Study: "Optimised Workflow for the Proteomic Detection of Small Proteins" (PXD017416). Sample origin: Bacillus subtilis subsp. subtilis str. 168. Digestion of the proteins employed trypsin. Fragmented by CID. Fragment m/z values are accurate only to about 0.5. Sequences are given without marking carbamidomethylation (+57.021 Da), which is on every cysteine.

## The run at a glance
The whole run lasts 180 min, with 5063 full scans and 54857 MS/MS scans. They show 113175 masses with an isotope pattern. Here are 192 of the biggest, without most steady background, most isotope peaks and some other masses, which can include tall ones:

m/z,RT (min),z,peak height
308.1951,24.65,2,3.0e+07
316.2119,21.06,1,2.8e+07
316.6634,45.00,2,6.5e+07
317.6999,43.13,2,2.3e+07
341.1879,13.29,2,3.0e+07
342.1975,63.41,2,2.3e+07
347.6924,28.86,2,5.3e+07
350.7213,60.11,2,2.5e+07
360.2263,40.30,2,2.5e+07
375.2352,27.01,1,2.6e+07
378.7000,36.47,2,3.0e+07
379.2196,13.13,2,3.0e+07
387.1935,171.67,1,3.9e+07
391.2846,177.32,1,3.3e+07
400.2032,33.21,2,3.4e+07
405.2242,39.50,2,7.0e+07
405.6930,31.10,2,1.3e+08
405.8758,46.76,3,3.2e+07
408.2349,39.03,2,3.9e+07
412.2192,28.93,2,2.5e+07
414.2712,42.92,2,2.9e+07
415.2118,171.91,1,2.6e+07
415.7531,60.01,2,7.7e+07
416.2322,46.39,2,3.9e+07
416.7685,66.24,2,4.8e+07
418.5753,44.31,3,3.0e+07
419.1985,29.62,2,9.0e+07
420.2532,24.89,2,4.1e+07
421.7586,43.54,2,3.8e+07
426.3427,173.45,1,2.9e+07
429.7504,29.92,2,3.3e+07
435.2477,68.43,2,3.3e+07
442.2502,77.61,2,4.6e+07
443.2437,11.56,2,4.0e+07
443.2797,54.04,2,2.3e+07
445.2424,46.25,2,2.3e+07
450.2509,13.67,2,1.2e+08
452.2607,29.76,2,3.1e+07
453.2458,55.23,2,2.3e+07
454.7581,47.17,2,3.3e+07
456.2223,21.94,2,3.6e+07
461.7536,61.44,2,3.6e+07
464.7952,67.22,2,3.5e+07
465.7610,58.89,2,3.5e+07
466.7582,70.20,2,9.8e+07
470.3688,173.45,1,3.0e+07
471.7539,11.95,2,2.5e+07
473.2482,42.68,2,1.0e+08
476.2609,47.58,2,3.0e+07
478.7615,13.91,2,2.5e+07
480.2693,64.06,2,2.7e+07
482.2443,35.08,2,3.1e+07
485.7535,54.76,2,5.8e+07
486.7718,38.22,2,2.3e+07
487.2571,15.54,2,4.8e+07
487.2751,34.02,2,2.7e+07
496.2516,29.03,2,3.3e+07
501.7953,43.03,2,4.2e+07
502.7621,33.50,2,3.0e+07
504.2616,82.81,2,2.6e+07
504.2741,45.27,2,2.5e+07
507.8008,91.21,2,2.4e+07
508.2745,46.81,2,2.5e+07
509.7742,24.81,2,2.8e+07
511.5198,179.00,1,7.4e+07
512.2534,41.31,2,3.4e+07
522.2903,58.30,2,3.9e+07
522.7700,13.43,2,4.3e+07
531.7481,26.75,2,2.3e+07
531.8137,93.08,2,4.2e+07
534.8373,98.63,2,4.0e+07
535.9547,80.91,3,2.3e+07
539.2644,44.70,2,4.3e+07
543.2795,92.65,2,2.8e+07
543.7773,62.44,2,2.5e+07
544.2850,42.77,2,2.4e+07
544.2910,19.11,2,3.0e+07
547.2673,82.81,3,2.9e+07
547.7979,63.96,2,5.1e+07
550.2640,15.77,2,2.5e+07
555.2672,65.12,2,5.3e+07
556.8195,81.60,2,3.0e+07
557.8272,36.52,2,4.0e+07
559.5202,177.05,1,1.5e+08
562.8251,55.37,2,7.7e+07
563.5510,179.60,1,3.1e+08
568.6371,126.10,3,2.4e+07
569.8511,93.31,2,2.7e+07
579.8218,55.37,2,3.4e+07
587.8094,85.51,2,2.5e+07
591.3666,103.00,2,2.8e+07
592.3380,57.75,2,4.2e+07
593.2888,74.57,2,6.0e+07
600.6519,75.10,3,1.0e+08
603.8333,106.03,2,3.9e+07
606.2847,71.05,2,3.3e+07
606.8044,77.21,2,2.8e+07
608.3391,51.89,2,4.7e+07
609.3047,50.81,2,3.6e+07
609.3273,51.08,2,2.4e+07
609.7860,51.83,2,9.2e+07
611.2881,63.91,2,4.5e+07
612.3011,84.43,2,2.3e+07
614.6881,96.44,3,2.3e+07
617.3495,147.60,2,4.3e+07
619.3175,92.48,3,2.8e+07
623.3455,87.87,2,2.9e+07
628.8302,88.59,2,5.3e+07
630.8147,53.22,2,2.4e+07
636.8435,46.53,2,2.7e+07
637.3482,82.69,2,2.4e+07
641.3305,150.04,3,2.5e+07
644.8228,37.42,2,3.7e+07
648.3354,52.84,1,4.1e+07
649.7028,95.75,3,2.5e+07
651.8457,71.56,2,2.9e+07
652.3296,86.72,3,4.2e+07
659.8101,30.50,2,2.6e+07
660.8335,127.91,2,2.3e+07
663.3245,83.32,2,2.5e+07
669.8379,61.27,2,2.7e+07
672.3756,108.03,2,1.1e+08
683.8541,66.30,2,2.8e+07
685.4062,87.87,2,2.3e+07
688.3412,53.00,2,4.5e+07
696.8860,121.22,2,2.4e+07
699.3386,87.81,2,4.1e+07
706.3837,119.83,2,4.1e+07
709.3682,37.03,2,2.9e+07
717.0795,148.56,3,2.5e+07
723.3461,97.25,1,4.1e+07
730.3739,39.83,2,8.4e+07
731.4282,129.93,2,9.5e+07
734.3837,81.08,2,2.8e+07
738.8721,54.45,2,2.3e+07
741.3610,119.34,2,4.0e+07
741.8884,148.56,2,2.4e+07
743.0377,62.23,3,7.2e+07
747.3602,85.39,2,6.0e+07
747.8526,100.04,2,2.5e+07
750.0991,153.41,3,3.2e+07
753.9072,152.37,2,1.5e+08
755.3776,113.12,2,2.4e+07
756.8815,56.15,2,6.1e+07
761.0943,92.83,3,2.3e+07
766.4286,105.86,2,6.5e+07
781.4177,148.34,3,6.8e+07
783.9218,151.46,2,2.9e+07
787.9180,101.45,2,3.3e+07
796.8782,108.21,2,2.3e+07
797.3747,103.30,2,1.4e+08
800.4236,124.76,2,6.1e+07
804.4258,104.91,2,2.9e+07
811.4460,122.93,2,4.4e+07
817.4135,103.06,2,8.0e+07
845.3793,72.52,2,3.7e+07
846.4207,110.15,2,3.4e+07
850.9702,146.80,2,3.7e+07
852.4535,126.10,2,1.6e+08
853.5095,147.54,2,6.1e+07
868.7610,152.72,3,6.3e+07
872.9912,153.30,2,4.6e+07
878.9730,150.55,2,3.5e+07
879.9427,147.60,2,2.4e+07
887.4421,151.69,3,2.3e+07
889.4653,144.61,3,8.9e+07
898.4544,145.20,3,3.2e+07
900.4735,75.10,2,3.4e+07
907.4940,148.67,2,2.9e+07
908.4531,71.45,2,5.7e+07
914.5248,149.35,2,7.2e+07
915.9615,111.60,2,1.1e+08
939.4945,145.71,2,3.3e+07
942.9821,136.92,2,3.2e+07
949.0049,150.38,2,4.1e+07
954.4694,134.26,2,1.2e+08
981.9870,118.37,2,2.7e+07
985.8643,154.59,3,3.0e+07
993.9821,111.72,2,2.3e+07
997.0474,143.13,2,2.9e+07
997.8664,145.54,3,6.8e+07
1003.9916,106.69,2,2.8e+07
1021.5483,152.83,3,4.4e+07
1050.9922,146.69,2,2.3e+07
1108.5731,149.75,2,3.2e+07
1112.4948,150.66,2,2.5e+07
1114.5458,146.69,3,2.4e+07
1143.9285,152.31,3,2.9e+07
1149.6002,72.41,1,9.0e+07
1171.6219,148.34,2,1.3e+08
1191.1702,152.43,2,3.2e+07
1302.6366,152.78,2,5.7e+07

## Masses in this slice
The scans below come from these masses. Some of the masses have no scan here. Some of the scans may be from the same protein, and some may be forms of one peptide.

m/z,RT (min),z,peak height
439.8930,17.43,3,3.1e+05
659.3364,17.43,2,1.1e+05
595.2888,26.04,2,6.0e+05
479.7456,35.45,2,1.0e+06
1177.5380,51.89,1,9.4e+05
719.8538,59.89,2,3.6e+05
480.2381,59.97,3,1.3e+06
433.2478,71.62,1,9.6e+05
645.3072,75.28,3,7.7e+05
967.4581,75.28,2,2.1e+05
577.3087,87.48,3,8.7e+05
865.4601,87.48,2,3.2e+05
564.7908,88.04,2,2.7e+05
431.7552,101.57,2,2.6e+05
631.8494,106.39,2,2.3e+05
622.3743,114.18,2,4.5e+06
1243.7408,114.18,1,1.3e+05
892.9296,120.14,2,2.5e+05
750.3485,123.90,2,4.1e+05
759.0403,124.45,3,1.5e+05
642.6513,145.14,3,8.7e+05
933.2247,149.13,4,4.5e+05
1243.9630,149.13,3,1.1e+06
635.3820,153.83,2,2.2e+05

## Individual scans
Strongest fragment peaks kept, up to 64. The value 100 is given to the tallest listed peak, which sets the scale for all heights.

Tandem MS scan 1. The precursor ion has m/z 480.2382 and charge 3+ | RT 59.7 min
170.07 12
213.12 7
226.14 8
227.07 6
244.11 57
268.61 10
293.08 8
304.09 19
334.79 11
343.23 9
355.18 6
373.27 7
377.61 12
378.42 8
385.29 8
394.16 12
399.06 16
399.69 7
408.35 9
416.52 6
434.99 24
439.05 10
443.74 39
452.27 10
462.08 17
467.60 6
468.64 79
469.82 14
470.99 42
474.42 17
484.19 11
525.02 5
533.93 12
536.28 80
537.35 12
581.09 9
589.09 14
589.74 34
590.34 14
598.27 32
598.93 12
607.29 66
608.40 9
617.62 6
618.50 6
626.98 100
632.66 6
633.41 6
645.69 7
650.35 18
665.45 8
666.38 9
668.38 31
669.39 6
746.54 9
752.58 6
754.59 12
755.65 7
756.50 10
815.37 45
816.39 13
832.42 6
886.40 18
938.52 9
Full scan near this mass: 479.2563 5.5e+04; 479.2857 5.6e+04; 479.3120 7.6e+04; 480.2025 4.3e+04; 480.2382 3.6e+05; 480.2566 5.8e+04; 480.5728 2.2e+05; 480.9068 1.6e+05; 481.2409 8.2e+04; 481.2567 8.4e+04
Likeliest peptide: WGEKPSFAYEPK, probability 0.99
From: Serine--tRNA ligase (serS, P37464)
Fragment assignments:
- y4+, 536.28
- y4++, 268.61
- y5+, 607.29
- y6++, 377.61
- y8+, 938.52
- y11++, 626.98
- b6++, 343.23
- b7+, 832.42
- b8++, 452.27
- b4-NH3+, 484.19
- b8-NH3+, 886.40
- y2+ or b2+, 244.11
- y9++ or b9++, 533.93
- parent-H2O+++, 474.42
- y4+ 13C, 537.35
- y5+ 13C, 608.40

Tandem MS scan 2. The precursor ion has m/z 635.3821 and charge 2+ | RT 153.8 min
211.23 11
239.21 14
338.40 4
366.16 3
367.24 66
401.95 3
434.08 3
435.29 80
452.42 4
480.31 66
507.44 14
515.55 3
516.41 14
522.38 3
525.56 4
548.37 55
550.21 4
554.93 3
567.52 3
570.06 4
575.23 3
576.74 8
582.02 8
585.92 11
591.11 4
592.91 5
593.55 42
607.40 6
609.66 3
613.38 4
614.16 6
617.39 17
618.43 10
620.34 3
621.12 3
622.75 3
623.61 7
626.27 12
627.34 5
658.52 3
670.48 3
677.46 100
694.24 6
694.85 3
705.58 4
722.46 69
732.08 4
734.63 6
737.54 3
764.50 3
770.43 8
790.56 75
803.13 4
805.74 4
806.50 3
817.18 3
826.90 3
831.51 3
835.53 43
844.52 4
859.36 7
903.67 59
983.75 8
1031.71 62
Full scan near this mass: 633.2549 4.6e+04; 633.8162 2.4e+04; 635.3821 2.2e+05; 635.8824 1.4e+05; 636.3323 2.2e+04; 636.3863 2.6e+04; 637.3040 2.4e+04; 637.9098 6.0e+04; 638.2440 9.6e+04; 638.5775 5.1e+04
Likeliest peptide: [Delta:H(2)C(2)]-VLQLLELPYR, probability 0.85
From: Serine--tRNA ligase (serS, P37464)
Fragment assignments:
- y3+, 435.29
- y4+, 548.37
- y5+, 677.46
- y6+, 790.56
- y7+, 903.67
- y8+, 1031.71
- y8++, 516.41
- b2+, 239.21
- b3+, 367.24
- b4+, 480.31
- b5+, 593.55
- b6+, 722.46
- b7+, 835.53
- y8-H2O++, 507.44
- a2+, 211.23
- parent-H2O++, 626.27

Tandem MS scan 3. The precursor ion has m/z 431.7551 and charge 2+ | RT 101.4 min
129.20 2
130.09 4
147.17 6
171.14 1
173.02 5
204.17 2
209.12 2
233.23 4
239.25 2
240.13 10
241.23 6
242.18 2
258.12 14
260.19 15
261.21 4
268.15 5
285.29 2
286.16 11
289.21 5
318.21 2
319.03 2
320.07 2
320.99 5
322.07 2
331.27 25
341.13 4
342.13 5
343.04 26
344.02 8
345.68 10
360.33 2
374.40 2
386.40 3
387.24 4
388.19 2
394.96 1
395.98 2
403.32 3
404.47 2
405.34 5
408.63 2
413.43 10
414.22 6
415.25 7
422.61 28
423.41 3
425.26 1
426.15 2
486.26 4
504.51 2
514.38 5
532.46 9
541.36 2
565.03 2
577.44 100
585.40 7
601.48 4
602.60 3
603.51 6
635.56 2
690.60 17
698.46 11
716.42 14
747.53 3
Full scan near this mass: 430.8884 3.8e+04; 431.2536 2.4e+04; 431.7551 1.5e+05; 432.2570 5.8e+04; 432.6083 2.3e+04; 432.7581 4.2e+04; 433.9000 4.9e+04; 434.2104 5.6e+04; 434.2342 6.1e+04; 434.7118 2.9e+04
Likeliest peptide: N[Deamidated]GLFVALK, probability 0.99
From: Ribosomal RNA small subunit methyltransferase G (rsmG, P25813)
Fragment assignments:
- y1+, 147.17
- y2+, 260.19
- y3+, 331.27
- y5+, 577.44
- y5++, 289.21
- y6+, 690.60
- y6++, 345.68
- y7+, 747.53
- b2+, 173.02
- b3+, 286.16
- b5+, 532.46
- b6+, 603.51
- b7+, 716.42
- y1-H2O+, 129.20
- y1-NH3+, 130.09
- b3-H2O+, 268.15
- b4-H2O+, 415.25
- b5-H2O+, 514.38
- b6-H2O+, 585.40
- b7-H2O+, 698.46
- a3+, 258.12
- parent-H2O++, 422.61

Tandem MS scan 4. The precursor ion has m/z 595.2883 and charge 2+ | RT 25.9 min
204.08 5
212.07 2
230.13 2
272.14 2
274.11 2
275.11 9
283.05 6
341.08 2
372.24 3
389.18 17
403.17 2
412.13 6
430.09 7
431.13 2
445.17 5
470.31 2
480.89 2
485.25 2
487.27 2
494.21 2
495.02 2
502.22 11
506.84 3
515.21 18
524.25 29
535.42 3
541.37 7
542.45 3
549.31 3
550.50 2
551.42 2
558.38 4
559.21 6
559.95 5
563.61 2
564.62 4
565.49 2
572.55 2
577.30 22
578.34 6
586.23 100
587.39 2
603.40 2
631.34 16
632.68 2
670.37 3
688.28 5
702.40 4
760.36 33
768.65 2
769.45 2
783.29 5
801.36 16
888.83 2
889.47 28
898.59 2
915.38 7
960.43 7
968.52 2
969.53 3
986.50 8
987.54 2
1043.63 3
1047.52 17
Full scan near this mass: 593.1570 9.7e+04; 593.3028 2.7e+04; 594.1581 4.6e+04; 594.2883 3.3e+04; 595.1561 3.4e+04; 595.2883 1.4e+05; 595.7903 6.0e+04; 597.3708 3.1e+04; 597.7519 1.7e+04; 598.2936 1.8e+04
Likeliest peptide: AASAEEELNAGK, probability 0.99
From: Ribosomal RNA small subunit methyltransferase G (rsmG, P25813)
Fragment assignments:
- y2+, 204.08
- y3+, 275.11
- y4+, 389.18
- y5+, 502.22
- y6+, 631.34
- y7+, 760.36
- y8+, 889.47
- y8++, 445.17
- y9+, 960.43
- y9++, 480.89
- y10+, 1047.52
- y10++, 524.25
- b3+, 230.13
- b5+, 430.09
- b6+, 559.21
- b7+, 688.28
- b8+, 801.36
- b9+, 915.38
- b10+, 986.50
- y5-NH3+, 485.25
- y10-H2O++, 515.21
- b3-H2O+, 212.07
- b4-H2O+, 283.05
- b5-H2O+, 412.13
- b7-H2O+, 670.37
- b8-H2O+, 783.29
- b10-H2O+, 968.52
- parent-H2O++, 586.23
- b5+ 13C, 431.13
- b10+ 13C, 987.54

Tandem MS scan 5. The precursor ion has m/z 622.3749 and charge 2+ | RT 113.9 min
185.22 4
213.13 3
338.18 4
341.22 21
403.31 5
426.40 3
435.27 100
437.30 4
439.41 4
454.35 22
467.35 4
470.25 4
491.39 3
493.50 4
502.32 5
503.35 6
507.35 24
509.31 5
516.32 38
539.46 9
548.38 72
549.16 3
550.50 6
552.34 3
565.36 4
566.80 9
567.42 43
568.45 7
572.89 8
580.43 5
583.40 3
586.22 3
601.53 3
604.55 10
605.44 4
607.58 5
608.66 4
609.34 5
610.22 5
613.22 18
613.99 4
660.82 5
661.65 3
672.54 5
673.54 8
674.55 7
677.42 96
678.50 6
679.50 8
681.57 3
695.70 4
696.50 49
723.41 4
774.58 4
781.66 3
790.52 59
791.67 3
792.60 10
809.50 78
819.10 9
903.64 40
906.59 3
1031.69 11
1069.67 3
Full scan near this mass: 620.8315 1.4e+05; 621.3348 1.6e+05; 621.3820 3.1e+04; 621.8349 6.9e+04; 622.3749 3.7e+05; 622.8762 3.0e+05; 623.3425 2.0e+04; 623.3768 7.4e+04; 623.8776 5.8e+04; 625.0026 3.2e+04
Relative to scan 2, the neutral mass is about 26.01 Da lighter. Recurring here: scan 2's y3+, y4+, y5+, y6+, y7+, y8+ and y8++. Moved by the same mass: that scan's b2+ to 213.13, b3+ to 341.22, b4+ to 454.35, b5+ to 567.42, b6+ to 696.50.
Likeliest peptide: VLQLLELPYR, probability 0.99
From: Serine--tRNA ligase (serS, P37464)
Fragment assignments:
- y2+, 338.18
- y3+, 435.27
- y4+, 548.38
- y5+, 677.42
- y6+, 790.52
- y7+, 903.64
- y8+, 1031.69
- y8++, 516.32
- y9++, 572.89
- b2+, 213.13
- b3+, 341.22
- b4+, 454.35
- b5+, 567.42
- b6+, 696.50
- b7+, 809.50
- b8+, 906.59
- b9+, 1069.67
- y8-H2O++, 507.35
- b4-NH3+, 437.30
- b5-NH3+, 550.50
- b6-NH3+, 679.50
- b7-NH3+, 792.60
- a2+, 185.22
- a4+, 426.40
- a5+, 539.46
- parent-H2O++, 613.22
- b5+ 13C, 568.45

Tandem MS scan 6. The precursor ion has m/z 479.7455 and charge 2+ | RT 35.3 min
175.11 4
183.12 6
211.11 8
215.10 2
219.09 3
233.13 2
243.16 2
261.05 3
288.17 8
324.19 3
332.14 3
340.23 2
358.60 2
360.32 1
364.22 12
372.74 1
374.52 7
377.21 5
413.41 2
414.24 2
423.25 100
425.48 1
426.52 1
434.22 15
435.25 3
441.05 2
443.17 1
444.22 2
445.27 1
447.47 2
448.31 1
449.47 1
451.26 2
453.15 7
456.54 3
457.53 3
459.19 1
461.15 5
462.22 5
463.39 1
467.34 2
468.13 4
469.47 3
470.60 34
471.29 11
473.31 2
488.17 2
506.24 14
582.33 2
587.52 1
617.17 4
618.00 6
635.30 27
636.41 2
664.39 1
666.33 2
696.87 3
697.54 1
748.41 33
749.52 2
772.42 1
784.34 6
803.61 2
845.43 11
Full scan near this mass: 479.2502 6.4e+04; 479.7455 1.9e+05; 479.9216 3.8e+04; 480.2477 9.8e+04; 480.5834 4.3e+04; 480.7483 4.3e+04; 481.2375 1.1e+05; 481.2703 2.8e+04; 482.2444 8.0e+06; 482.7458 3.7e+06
Likeliest peptide: LPIEESDR, probability 0.99
From: Ribosomal RNA small subunit methyltransferase G (rsmG, P25813)
Fragment assignments:
- y1+, 175.11
- y3+, 377.21
- y4+, 506.24
- y5+, 635.30
- y6+, 748.41
- y7+, 845.43
- y7++, 423.25
- b2+, 211.11
- b3+, 324.19
- b4+, 453.15
- b5+, 582.33
- b7+, 784.34
- y4-H2O+, 488.17
- y5-H2O+, 617.17
- a2+, 183.12
- parent-H2O++, 470.60
- y5+ 13C, 636.41
- y6+ 13C, 749.52

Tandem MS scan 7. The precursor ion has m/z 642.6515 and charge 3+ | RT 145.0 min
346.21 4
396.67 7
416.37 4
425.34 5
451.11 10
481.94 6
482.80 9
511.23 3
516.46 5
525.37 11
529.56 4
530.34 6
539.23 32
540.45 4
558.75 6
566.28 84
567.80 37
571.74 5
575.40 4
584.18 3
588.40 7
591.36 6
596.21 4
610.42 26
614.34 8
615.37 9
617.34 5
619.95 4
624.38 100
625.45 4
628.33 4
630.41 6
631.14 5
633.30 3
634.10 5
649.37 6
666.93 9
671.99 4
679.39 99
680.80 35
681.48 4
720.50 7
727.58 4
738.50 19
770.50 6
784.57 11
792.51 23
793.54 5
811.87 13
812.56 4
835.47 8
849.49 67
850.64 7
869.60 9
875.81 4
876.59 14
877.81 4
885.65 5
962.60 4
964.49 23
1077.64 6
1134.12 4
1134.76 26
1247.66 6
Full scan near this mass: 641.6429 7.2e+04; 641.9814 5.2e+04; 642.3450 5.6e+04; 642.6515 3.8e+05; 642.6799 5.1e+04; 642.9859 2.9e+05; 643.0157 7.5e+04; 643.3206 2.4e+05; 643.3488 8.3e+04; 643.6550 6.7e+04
Likeliest peptide: PHWDIADELGILDFER, probability 0.99
From: Serine--tRNA ligase (serS, P37464)
Fragment assignments:
- y3+, 451.11
- y4+, 566.28
- y5+, 679.39
- y6+, 792.51
- y7+, 849.49
- y7++, 425.34
- y8+, 962.60
- y8++, 481.94
- y15+++, 610.42
- b5+, 649.37
- b6+, 720.50
- b7+, 835.47
- b8+, 964.49
- b8++, 482.80
- b9+, 1077.64
- b9++, 539.23
- b10+, 1134.76
- b10++, 567.80
- b11+, 1247.66
- b11++, 624.38
- b12++, 680.80
- b13++, 738.50
- b14++, 811.87
- b15++, 876.59
- b11-H2O++, 615.37
- y6+ 13C, 793.54
- y7+ 13C, 850.64

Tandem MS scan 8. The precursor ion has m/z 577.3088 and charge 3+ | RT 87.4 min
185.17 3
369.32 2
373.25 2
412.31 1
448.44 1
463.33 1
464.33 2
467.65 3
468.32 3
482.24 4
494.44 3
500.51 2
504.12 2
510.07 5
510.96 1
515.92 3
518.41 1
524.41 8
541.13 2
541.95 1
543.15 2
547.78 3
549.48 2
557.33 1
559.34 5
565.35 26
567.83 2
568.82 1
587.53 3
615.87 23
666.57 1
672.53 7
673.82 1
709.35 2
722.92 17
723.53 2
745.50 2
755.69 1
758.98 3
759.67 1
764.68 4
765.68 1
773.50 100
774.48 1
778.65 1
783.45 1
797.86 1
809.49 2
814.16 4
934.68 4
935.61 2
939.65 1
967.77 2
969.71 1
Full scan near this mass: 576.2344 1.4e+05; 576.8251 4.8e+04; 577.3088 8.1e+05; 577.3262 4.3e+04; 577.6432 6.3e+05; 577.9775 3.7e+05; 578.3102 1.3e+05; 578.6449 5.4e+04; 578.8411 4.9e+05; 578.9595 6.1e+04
Likeliest peptide: AITTLGGELENIHSFK, probability 0.99
From: Ribosomal RNA small subunit methyltransferase G (rsmG, P25813)
Fragment assignments:
- y8++, 494.44
- y10++, 587.53
- y11++, 615.87
- y12++, 672.53
- y13++, 722.92
- y14++, 773.50
- b2+, 185.17
- b5+, 500.51
- y14-H2O++, 764.68
- b4-H2O+, 369.32

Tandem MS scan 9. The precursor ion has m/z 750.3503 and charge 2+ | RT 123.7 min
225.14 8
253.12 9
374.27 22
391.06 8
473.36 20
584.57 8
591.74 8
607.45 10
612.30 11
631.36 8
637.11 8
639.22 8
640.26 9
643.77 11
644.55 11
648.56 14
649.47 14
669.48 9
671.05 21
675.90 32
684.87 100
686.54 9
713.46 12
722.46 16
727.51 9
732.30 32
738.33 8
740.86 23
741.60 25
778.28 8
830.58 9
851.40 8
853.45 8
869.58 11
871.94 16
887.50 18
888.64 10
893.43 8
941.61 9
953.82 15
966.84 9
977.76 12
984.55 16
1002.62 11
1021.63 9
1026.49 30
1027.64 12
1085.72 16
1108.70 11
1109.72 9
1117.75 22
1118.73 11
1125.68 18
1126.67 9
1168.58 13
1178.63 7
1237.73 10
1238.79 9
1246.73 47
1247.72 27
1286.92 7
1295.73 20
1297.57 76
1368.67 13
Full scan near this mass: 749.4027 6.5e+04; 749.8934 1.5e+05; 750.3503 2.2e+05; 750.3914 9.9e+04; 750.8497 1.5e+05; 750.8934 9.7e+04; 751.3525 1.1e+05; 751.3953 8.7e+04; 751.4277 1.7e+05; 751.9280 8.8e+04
Likeliest peptide: GEDLTDFDKFEAL, probability 0.99
From: Serine--tRNA ligase (serS, P37464)
Fragment assignments:
- y5+, 607.45
- y6+, 722.46
- y7+, 869.58
- y8+, 984.55
- y9+, 1085.72
- b6+, 631.36
- b7+, 778.28
- b8+, 893.43
- b9+, 1021.63
- b10+, 1168.58
- b11+, 1297.57
- b12+, 1368.67
- b12++, 684.87
- b12-H2O++, 675.90
- parent-H2O++, 741.60

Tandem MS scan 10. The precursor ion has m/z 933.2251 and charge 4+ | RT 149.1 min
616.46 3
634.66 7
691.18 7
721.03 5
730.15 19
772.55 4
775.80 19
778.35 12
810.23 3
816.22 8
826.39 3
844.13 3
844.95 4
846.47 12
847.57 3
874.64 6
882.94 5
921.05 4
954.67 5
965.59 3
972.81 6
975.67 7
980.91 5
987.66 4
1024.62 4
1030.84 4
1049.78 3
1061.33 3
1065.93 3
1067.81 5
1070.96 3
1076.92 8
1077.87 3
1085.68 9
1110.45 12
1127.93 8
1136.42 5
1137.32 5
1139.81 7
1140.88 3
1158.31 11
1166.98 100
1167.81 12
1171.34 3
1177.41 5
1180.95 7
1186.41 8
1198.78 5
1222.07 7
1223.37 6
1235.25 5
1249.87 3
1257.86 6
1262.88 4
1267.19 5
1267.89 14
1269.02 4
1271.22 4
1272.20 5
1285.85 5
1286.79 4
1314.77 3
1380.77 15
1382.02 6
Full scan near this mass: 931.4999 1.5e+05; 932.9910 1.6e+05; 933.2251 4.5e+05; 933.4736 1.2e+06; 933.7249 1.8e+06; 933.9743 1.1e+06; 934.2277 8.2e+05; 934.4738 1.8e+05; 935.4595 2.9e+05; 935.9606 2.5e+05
Likeliest peptide: TVEAELDTILLSIPNIPHESVPVGETEDDNVEVR, probability 0.90
From: Serine--tRNA ligase (serS, P37464)
Fragment assignments:
- y5+, 616.46
- y7+, 846.47
- y8+, 975.67
- y11+, 1262.88
- y13++, 730.15
- y19++, 1061.33
- y21++, 1166.98
- y21+++, 778.35
- y22++, 1223.37
- b9+, 972.81
- b10+, 1085.68
- b11+, 1198.78
- b12+, 1285.85
- b12-H2O+, 1267.89
- b13-H2O+, 1380.77
- y7+ 13C, 847.57
- b12-H2O+ 13C, 1269.02
- b12+ 13C, 1286.79

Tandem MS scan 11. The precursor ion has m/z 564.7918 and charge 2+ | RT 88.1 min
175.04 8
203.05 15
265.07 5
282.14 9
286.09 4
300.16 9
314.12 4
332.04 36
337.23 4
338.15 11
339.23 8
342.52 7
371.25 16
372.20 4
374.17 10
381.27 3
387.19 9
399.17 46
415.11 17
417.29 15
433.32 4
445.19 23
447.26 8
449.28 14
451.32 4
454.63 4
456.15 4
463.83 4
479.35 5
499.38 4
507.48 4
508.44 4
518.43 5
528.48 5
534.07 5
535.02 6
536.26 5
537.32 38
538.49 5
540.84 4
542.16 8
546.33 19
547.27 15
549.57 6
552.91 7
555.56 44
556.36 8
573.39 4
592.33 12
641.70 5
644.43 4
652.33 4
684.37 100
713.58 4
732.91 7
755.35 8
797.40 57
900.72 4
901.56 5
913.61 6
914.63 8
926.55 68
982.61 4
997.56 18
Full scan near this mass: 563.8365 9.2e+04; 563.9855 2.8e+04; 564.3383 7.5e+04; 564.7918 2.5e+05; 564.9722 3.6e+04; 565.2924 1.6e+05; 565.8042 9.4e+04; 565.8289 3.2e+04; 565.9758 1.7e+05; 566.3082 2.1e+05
Likeliest peptide: MAEIFYNLK, probability 0.99
From: Response regulator aspartate phosphatase A (rapA, Q00828)
Fragment assignments:
- y3+, 374.17
- y4+, 537.32
- y5+, 684.37
- y6+, 797.40
- y6++, 399.17
- y7+, 926.55
- y7++, 463.83
- y8+, 997.56
- y8++, 499.38
- b2+, 203.05
- b3+, 332.04
- b4+, 445.19
- b5+, 592.33
- b6+, 755.35
- b8+, 982.61
- b3-H2O+, 314.12
- a2+, 175.04
- parent-H2O++, 555.56
- y4+ 13C, 538.49

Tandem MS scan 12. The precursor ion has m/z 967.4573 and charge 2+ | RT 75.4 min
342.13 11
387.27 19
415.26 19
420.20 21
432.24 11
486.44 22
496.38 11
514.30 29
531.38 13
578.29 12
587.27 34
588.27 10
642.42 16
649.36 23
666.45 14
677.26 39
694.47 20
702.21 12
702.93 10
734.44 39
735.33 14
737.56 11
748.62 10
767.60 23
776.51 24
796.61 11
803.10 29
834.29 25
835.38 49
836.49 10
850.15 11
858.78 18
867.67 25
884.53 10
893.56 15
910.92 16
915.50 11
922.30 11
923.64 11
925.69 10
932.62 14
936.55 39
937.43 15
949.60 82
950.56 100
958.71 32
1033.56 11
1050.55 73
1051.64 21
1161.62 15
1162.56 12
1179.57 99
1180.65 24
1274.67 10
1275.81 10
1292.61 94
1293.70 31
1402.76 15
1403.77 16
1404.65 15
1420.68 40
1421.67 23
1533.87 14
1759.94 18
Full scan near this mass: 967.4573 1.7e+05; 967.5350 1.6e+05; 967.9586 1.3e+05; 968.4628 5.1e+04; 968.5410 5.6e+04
Likeliest peptide: LSEALQLENTTFCHDR, probability 0.99
From: Ribosomal RNA small subunit methyltransferase G (rsmG, P25813)
Fragment assignments:
- y4+, 587.27
- y5+, 734.44
- y6+, 835.38
- y7+, 936.55
- y8+, 1050.55
- y9+, 1179.57
- y10+, 1292.61
- y11+, 1420.68
- y12+, 1533.87
- y12++, 767.60
- y13++, 803.10
- y14++, 867.67
- y15++, 910.92
- b5+, 514.30
- b6+, 642.42
- b8+, 884.53
- b15+, 1759.94
- b5-H2O+, 496.38
- b7-H2O+, 737.56
- parent-H2O++, 958.71
- y4+ 13C, 588.27
- y5+ 13C, 735.33
- y6+ 13C, 836.49
- y7+ 13C, 937.43
- y8+ 13C, 1051.64
- y9+ 13C, 1180.65
- y10+ 13C, 1293.70
- y11+ 13C, 1421.67

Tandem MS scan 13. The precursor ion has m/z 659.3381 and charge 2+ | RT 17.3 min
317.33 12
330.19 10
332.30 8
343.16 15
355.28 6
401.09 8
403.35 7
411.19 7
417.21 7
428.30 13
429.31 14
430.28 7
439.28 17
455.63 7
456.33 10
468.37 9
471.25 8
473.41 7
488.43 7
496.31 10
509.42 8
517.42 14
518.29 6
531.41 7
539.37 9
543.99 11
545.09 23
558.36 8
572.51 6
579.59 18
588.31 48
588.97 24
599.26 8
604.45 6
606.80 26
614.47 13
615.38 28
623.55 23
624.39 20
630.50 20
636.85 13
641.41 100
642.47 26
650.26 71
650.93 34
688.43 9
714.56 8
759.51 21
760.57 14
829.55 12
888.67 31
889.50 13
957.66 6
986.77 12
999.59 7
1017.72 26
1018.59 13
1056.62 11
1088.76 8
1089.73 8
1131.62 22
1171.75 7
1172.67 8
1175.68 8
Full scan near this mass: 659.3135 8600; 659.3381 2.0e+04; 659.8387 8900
Against scan 4, this peptide measures about 128.10 Da heavier. The peaks in common include scan 4's b5+ and b7+. Moved by the same mass: scan 4's y2+ to 332.30 (y3+ here), y3+ to 403.35 (y4+ here), y4+ to 517.42 (y5+ here), y5+ to 630.50 (y6+ here), y6+ to 759.51 (y7+ here).
Likeliest peptide: AASAEEELNAGKK, probability 0.99
From: Ribosomal RNA small subunit methyltransferase G (rsmG, P25813)
Fragment assignments:
- y3+, 332.30
- y4+, 403.35
- y5+, 517.42
- y6+, 630.50
- y7+, 759.51
- y8+, 888.67
- y9+, 1017.72
- y9++, 509.42
- y10+, 1088.76
- y10++, 545.09
- y11+, 1175.68
- y11++, 588.31
- b5+, 430.28
- b7+, 688.43
- b12+, 1171.75
- y9-H2O+, 999.59
- a6+, 531.41
- parent-H2O++, 650.26
- y5+ 13C, 518.29
- y8+ 13C, 889.50
- y9+ 13C, 1018.59

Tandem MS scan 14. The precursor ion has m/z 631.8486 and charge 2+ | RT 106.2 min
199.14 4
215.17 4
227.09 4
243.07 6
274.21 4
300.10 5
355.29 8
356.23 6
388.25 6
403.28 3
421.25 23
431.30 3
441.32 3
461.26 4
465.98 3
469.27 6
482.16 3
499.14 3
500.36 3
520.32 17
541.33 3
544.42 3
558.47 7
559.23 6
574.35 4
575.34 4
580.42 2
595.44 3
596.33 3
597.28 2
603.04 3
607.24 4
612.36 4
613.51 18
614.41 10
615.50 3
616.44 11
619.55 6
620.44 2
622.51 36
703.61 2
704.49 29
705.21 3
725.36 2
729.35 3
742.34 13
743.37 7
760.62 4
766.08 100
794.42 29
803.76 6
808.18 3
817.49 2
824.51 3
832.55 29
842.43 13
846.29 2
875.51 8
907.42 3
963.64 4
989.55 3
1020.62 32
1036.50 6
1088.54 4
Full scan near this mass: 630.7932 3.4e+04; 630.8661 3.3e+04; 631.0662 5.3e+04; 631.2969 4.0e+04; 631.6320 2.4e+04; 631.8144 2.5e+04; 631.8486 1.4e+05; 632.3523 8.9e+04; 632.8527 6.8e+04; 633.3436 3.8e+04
Likeliest peptide: LEGMQALVFVR, probability 0.99
From: Probable ATP-dependent RNA helicase YfmL (yfmL, O34750)
Fragment assignments:
- y2+, 274.21
- y3+, 421.25
- y4+, 520.32
- y6+, 704.49
- y7+, 832.55
- y8+, 963.64
- y9+, 1020.62
- y10++, 575.34
- b2+, 243.07
- b3+, 300.10
- b4+, 431.30
- b8+, 842.43
- b9+, 989.55
- b10+, 1088.54
- y5-NH3+, 616.44
- b5-H2O+, 541.33
- b6-H2O+, 612.36
- b7-H2O+, 725.36
- b8-H2O+, 824.51
- a2+, 215.17
- parent-H2O++, 622.51

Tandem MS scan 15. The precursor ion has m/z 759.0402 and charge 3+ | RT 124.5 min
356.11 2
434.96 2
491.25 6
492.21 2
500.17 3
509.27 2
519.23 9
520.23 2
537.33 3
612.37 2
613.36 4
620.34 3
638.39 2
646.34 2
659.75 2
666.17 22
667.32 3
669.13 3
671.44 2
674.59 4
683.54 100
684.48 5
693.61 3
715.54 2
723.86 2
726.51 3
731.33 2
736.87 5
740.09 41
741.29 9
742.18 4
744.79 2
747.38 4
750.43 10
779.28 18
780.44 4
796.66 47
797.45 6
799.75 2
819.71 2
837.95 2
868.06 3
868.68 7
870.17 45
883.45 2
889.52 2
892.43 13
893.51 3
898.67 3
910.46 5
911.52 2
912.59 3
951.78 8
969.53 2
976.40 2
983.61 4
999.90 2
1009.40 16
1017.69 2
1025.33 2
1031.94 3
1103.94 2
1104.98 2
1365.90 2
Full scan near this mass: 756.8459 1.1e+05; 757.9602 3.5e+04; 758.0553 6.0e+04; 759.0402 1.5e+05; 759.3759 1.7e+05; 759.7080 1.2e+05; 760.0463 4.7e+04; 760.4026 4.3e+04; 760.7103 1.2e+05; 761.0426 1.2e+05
Likeliest peptide: EEDYFLIPTAEVPITNMHR, probability 0.90
From: Serine--tRNA ligase (serS, P37464)
Fragment assignments:
- y7+, 868.68
- y7++, 434.96
- y12++, 683.54
- y13++, 740.09
- y14++, 796.66
- y15++, 870.17
- y16++, 951.78
- y17++, 1009.40
- b4+, 537.33
- b7+, 910.46
- b3-H2O+, 356.11
- b4-H2O+, 519.23
- b5-H2O+, 666.17
- b6-H2O+, 779.28
- b7-H2O+, 892.43
- b4-H2O+ 13C, 520.23
- b5-H2O+ 13C, 667.32
- b6-H2O+ 13C, 780.44
- b7-H2O+ 13C, 893.51
- b7+ 13C, 911.52

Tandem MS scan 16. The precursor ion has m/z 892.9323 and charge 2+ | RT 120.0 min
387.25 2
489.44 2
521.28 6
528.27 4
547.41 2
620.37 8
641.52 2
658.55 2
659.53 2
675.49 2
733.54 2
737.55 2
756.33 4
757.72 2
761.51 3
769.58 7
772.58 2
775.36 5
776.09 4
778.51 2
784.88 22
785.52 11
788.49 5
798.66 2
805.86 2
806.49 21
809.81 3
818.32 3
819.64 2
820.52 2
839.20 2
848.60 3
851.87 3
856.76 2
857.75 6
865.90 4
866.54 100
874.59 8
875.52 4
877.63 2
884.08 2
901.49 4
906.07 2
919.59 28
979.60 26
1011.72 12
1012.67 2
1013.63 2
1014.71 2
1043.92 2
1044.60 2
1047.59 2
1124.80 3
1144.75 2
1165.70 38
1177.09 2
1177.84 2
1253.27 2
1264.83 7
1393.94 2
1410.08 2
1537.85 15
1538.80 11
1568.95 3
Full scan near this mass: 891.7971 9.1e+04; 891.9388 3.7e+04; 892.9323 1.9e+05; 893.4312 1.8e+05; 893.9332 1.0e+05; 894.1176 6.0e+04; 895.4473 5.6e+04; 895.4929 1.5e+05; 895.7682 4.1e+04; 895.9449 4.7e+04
Likeliest peptide: YDIEVWIPSQDTYR, probability 0.90
From: Serine--tRNA ligase (serS, P37464)
Fragment assignments:
- y6+, 769.58
- y7+, 866.54
- y8+, 979.60
- y9+, 1165.70
- y10+, 1264.83
- b4+, 521.28
- b5+, 620.37
- b6+, 806.49
- b7+, 919.59
- y7-H2O+, 848.60
- b6-H2O+, 788.49
- b7-H2O+, 901.49

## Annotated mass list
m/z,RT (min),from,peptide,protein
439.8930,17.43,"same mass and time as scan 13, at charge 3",AASAEEELNAGKK,rsmG
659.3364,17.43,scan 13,AASAEEELNAGKK,rsmG
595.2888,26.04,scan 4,AASAEEELNAGK,rsmG
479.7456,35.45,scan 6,LPIEESDR,rsmG
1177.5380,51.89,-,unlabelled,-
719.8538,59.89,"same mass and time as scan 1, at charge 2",WGEKPSFAYEPK,serS
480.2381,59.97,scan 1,WGEKPSFAYEPK,serS
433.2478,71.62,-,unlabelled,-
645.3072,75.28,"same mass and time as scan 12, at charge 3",LSEALQLENTTFCHDR,rsmG
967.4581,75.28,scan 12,LSEALQLENTTFCHDR,rsmG
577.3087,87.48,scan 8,AITTLGGELENIHSFK,rsmG
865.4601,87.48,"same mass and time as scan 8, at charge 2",AITTLGGELENIHSFK,rsmG
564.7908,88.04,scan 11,MAEIFYNLK,rapA
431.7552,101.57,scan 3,N[Deamidated]GLFVALK,rsmG
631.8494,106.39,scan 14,LEGMQALVFVR,yfmL
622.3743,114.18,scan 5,VLQLLELPYR,serS
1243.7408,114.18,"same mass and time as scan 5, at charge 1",VLQLLELPYR,serS
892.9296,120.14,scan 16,YDIEVWIPSQDTYR,serS
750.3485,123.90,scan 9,GEDLTDFDKFEAL,serS
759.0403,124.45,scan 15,EEDYFLIPTAEVPITNMHR,serS
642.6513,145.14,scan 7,PHWDIADELGILDFER,serS
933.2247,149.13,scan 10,TVEAELDTILLSIPNIPHESVPVGETEDDNVEVR,serS
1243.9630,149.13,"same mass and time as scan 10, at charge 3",TVEAELDTILLSIPNIPHESVPVGETEDDNVEVR,serS
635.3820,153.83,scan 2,[Delta:H(2)C(2)]-VLQLLELPYR,serS

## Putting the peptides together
- Scans 1, 2, 5, 7, 9, 10, 15 and 16: 7 peptides of Serine--tRNA ligase (serS, P37464). These scans cover residues 22-34, 92-125, 127-154, 223-241, 309-318 and 335-348 of its 425 residues.
- Scans 3, 4, 6, 8, 12 and 13: 6 peptides of Ribosomal RNA small subunit methyltransferase G (rsmG, P25813). These scans cover residues 112-127 and 166-210 of its 239 residues.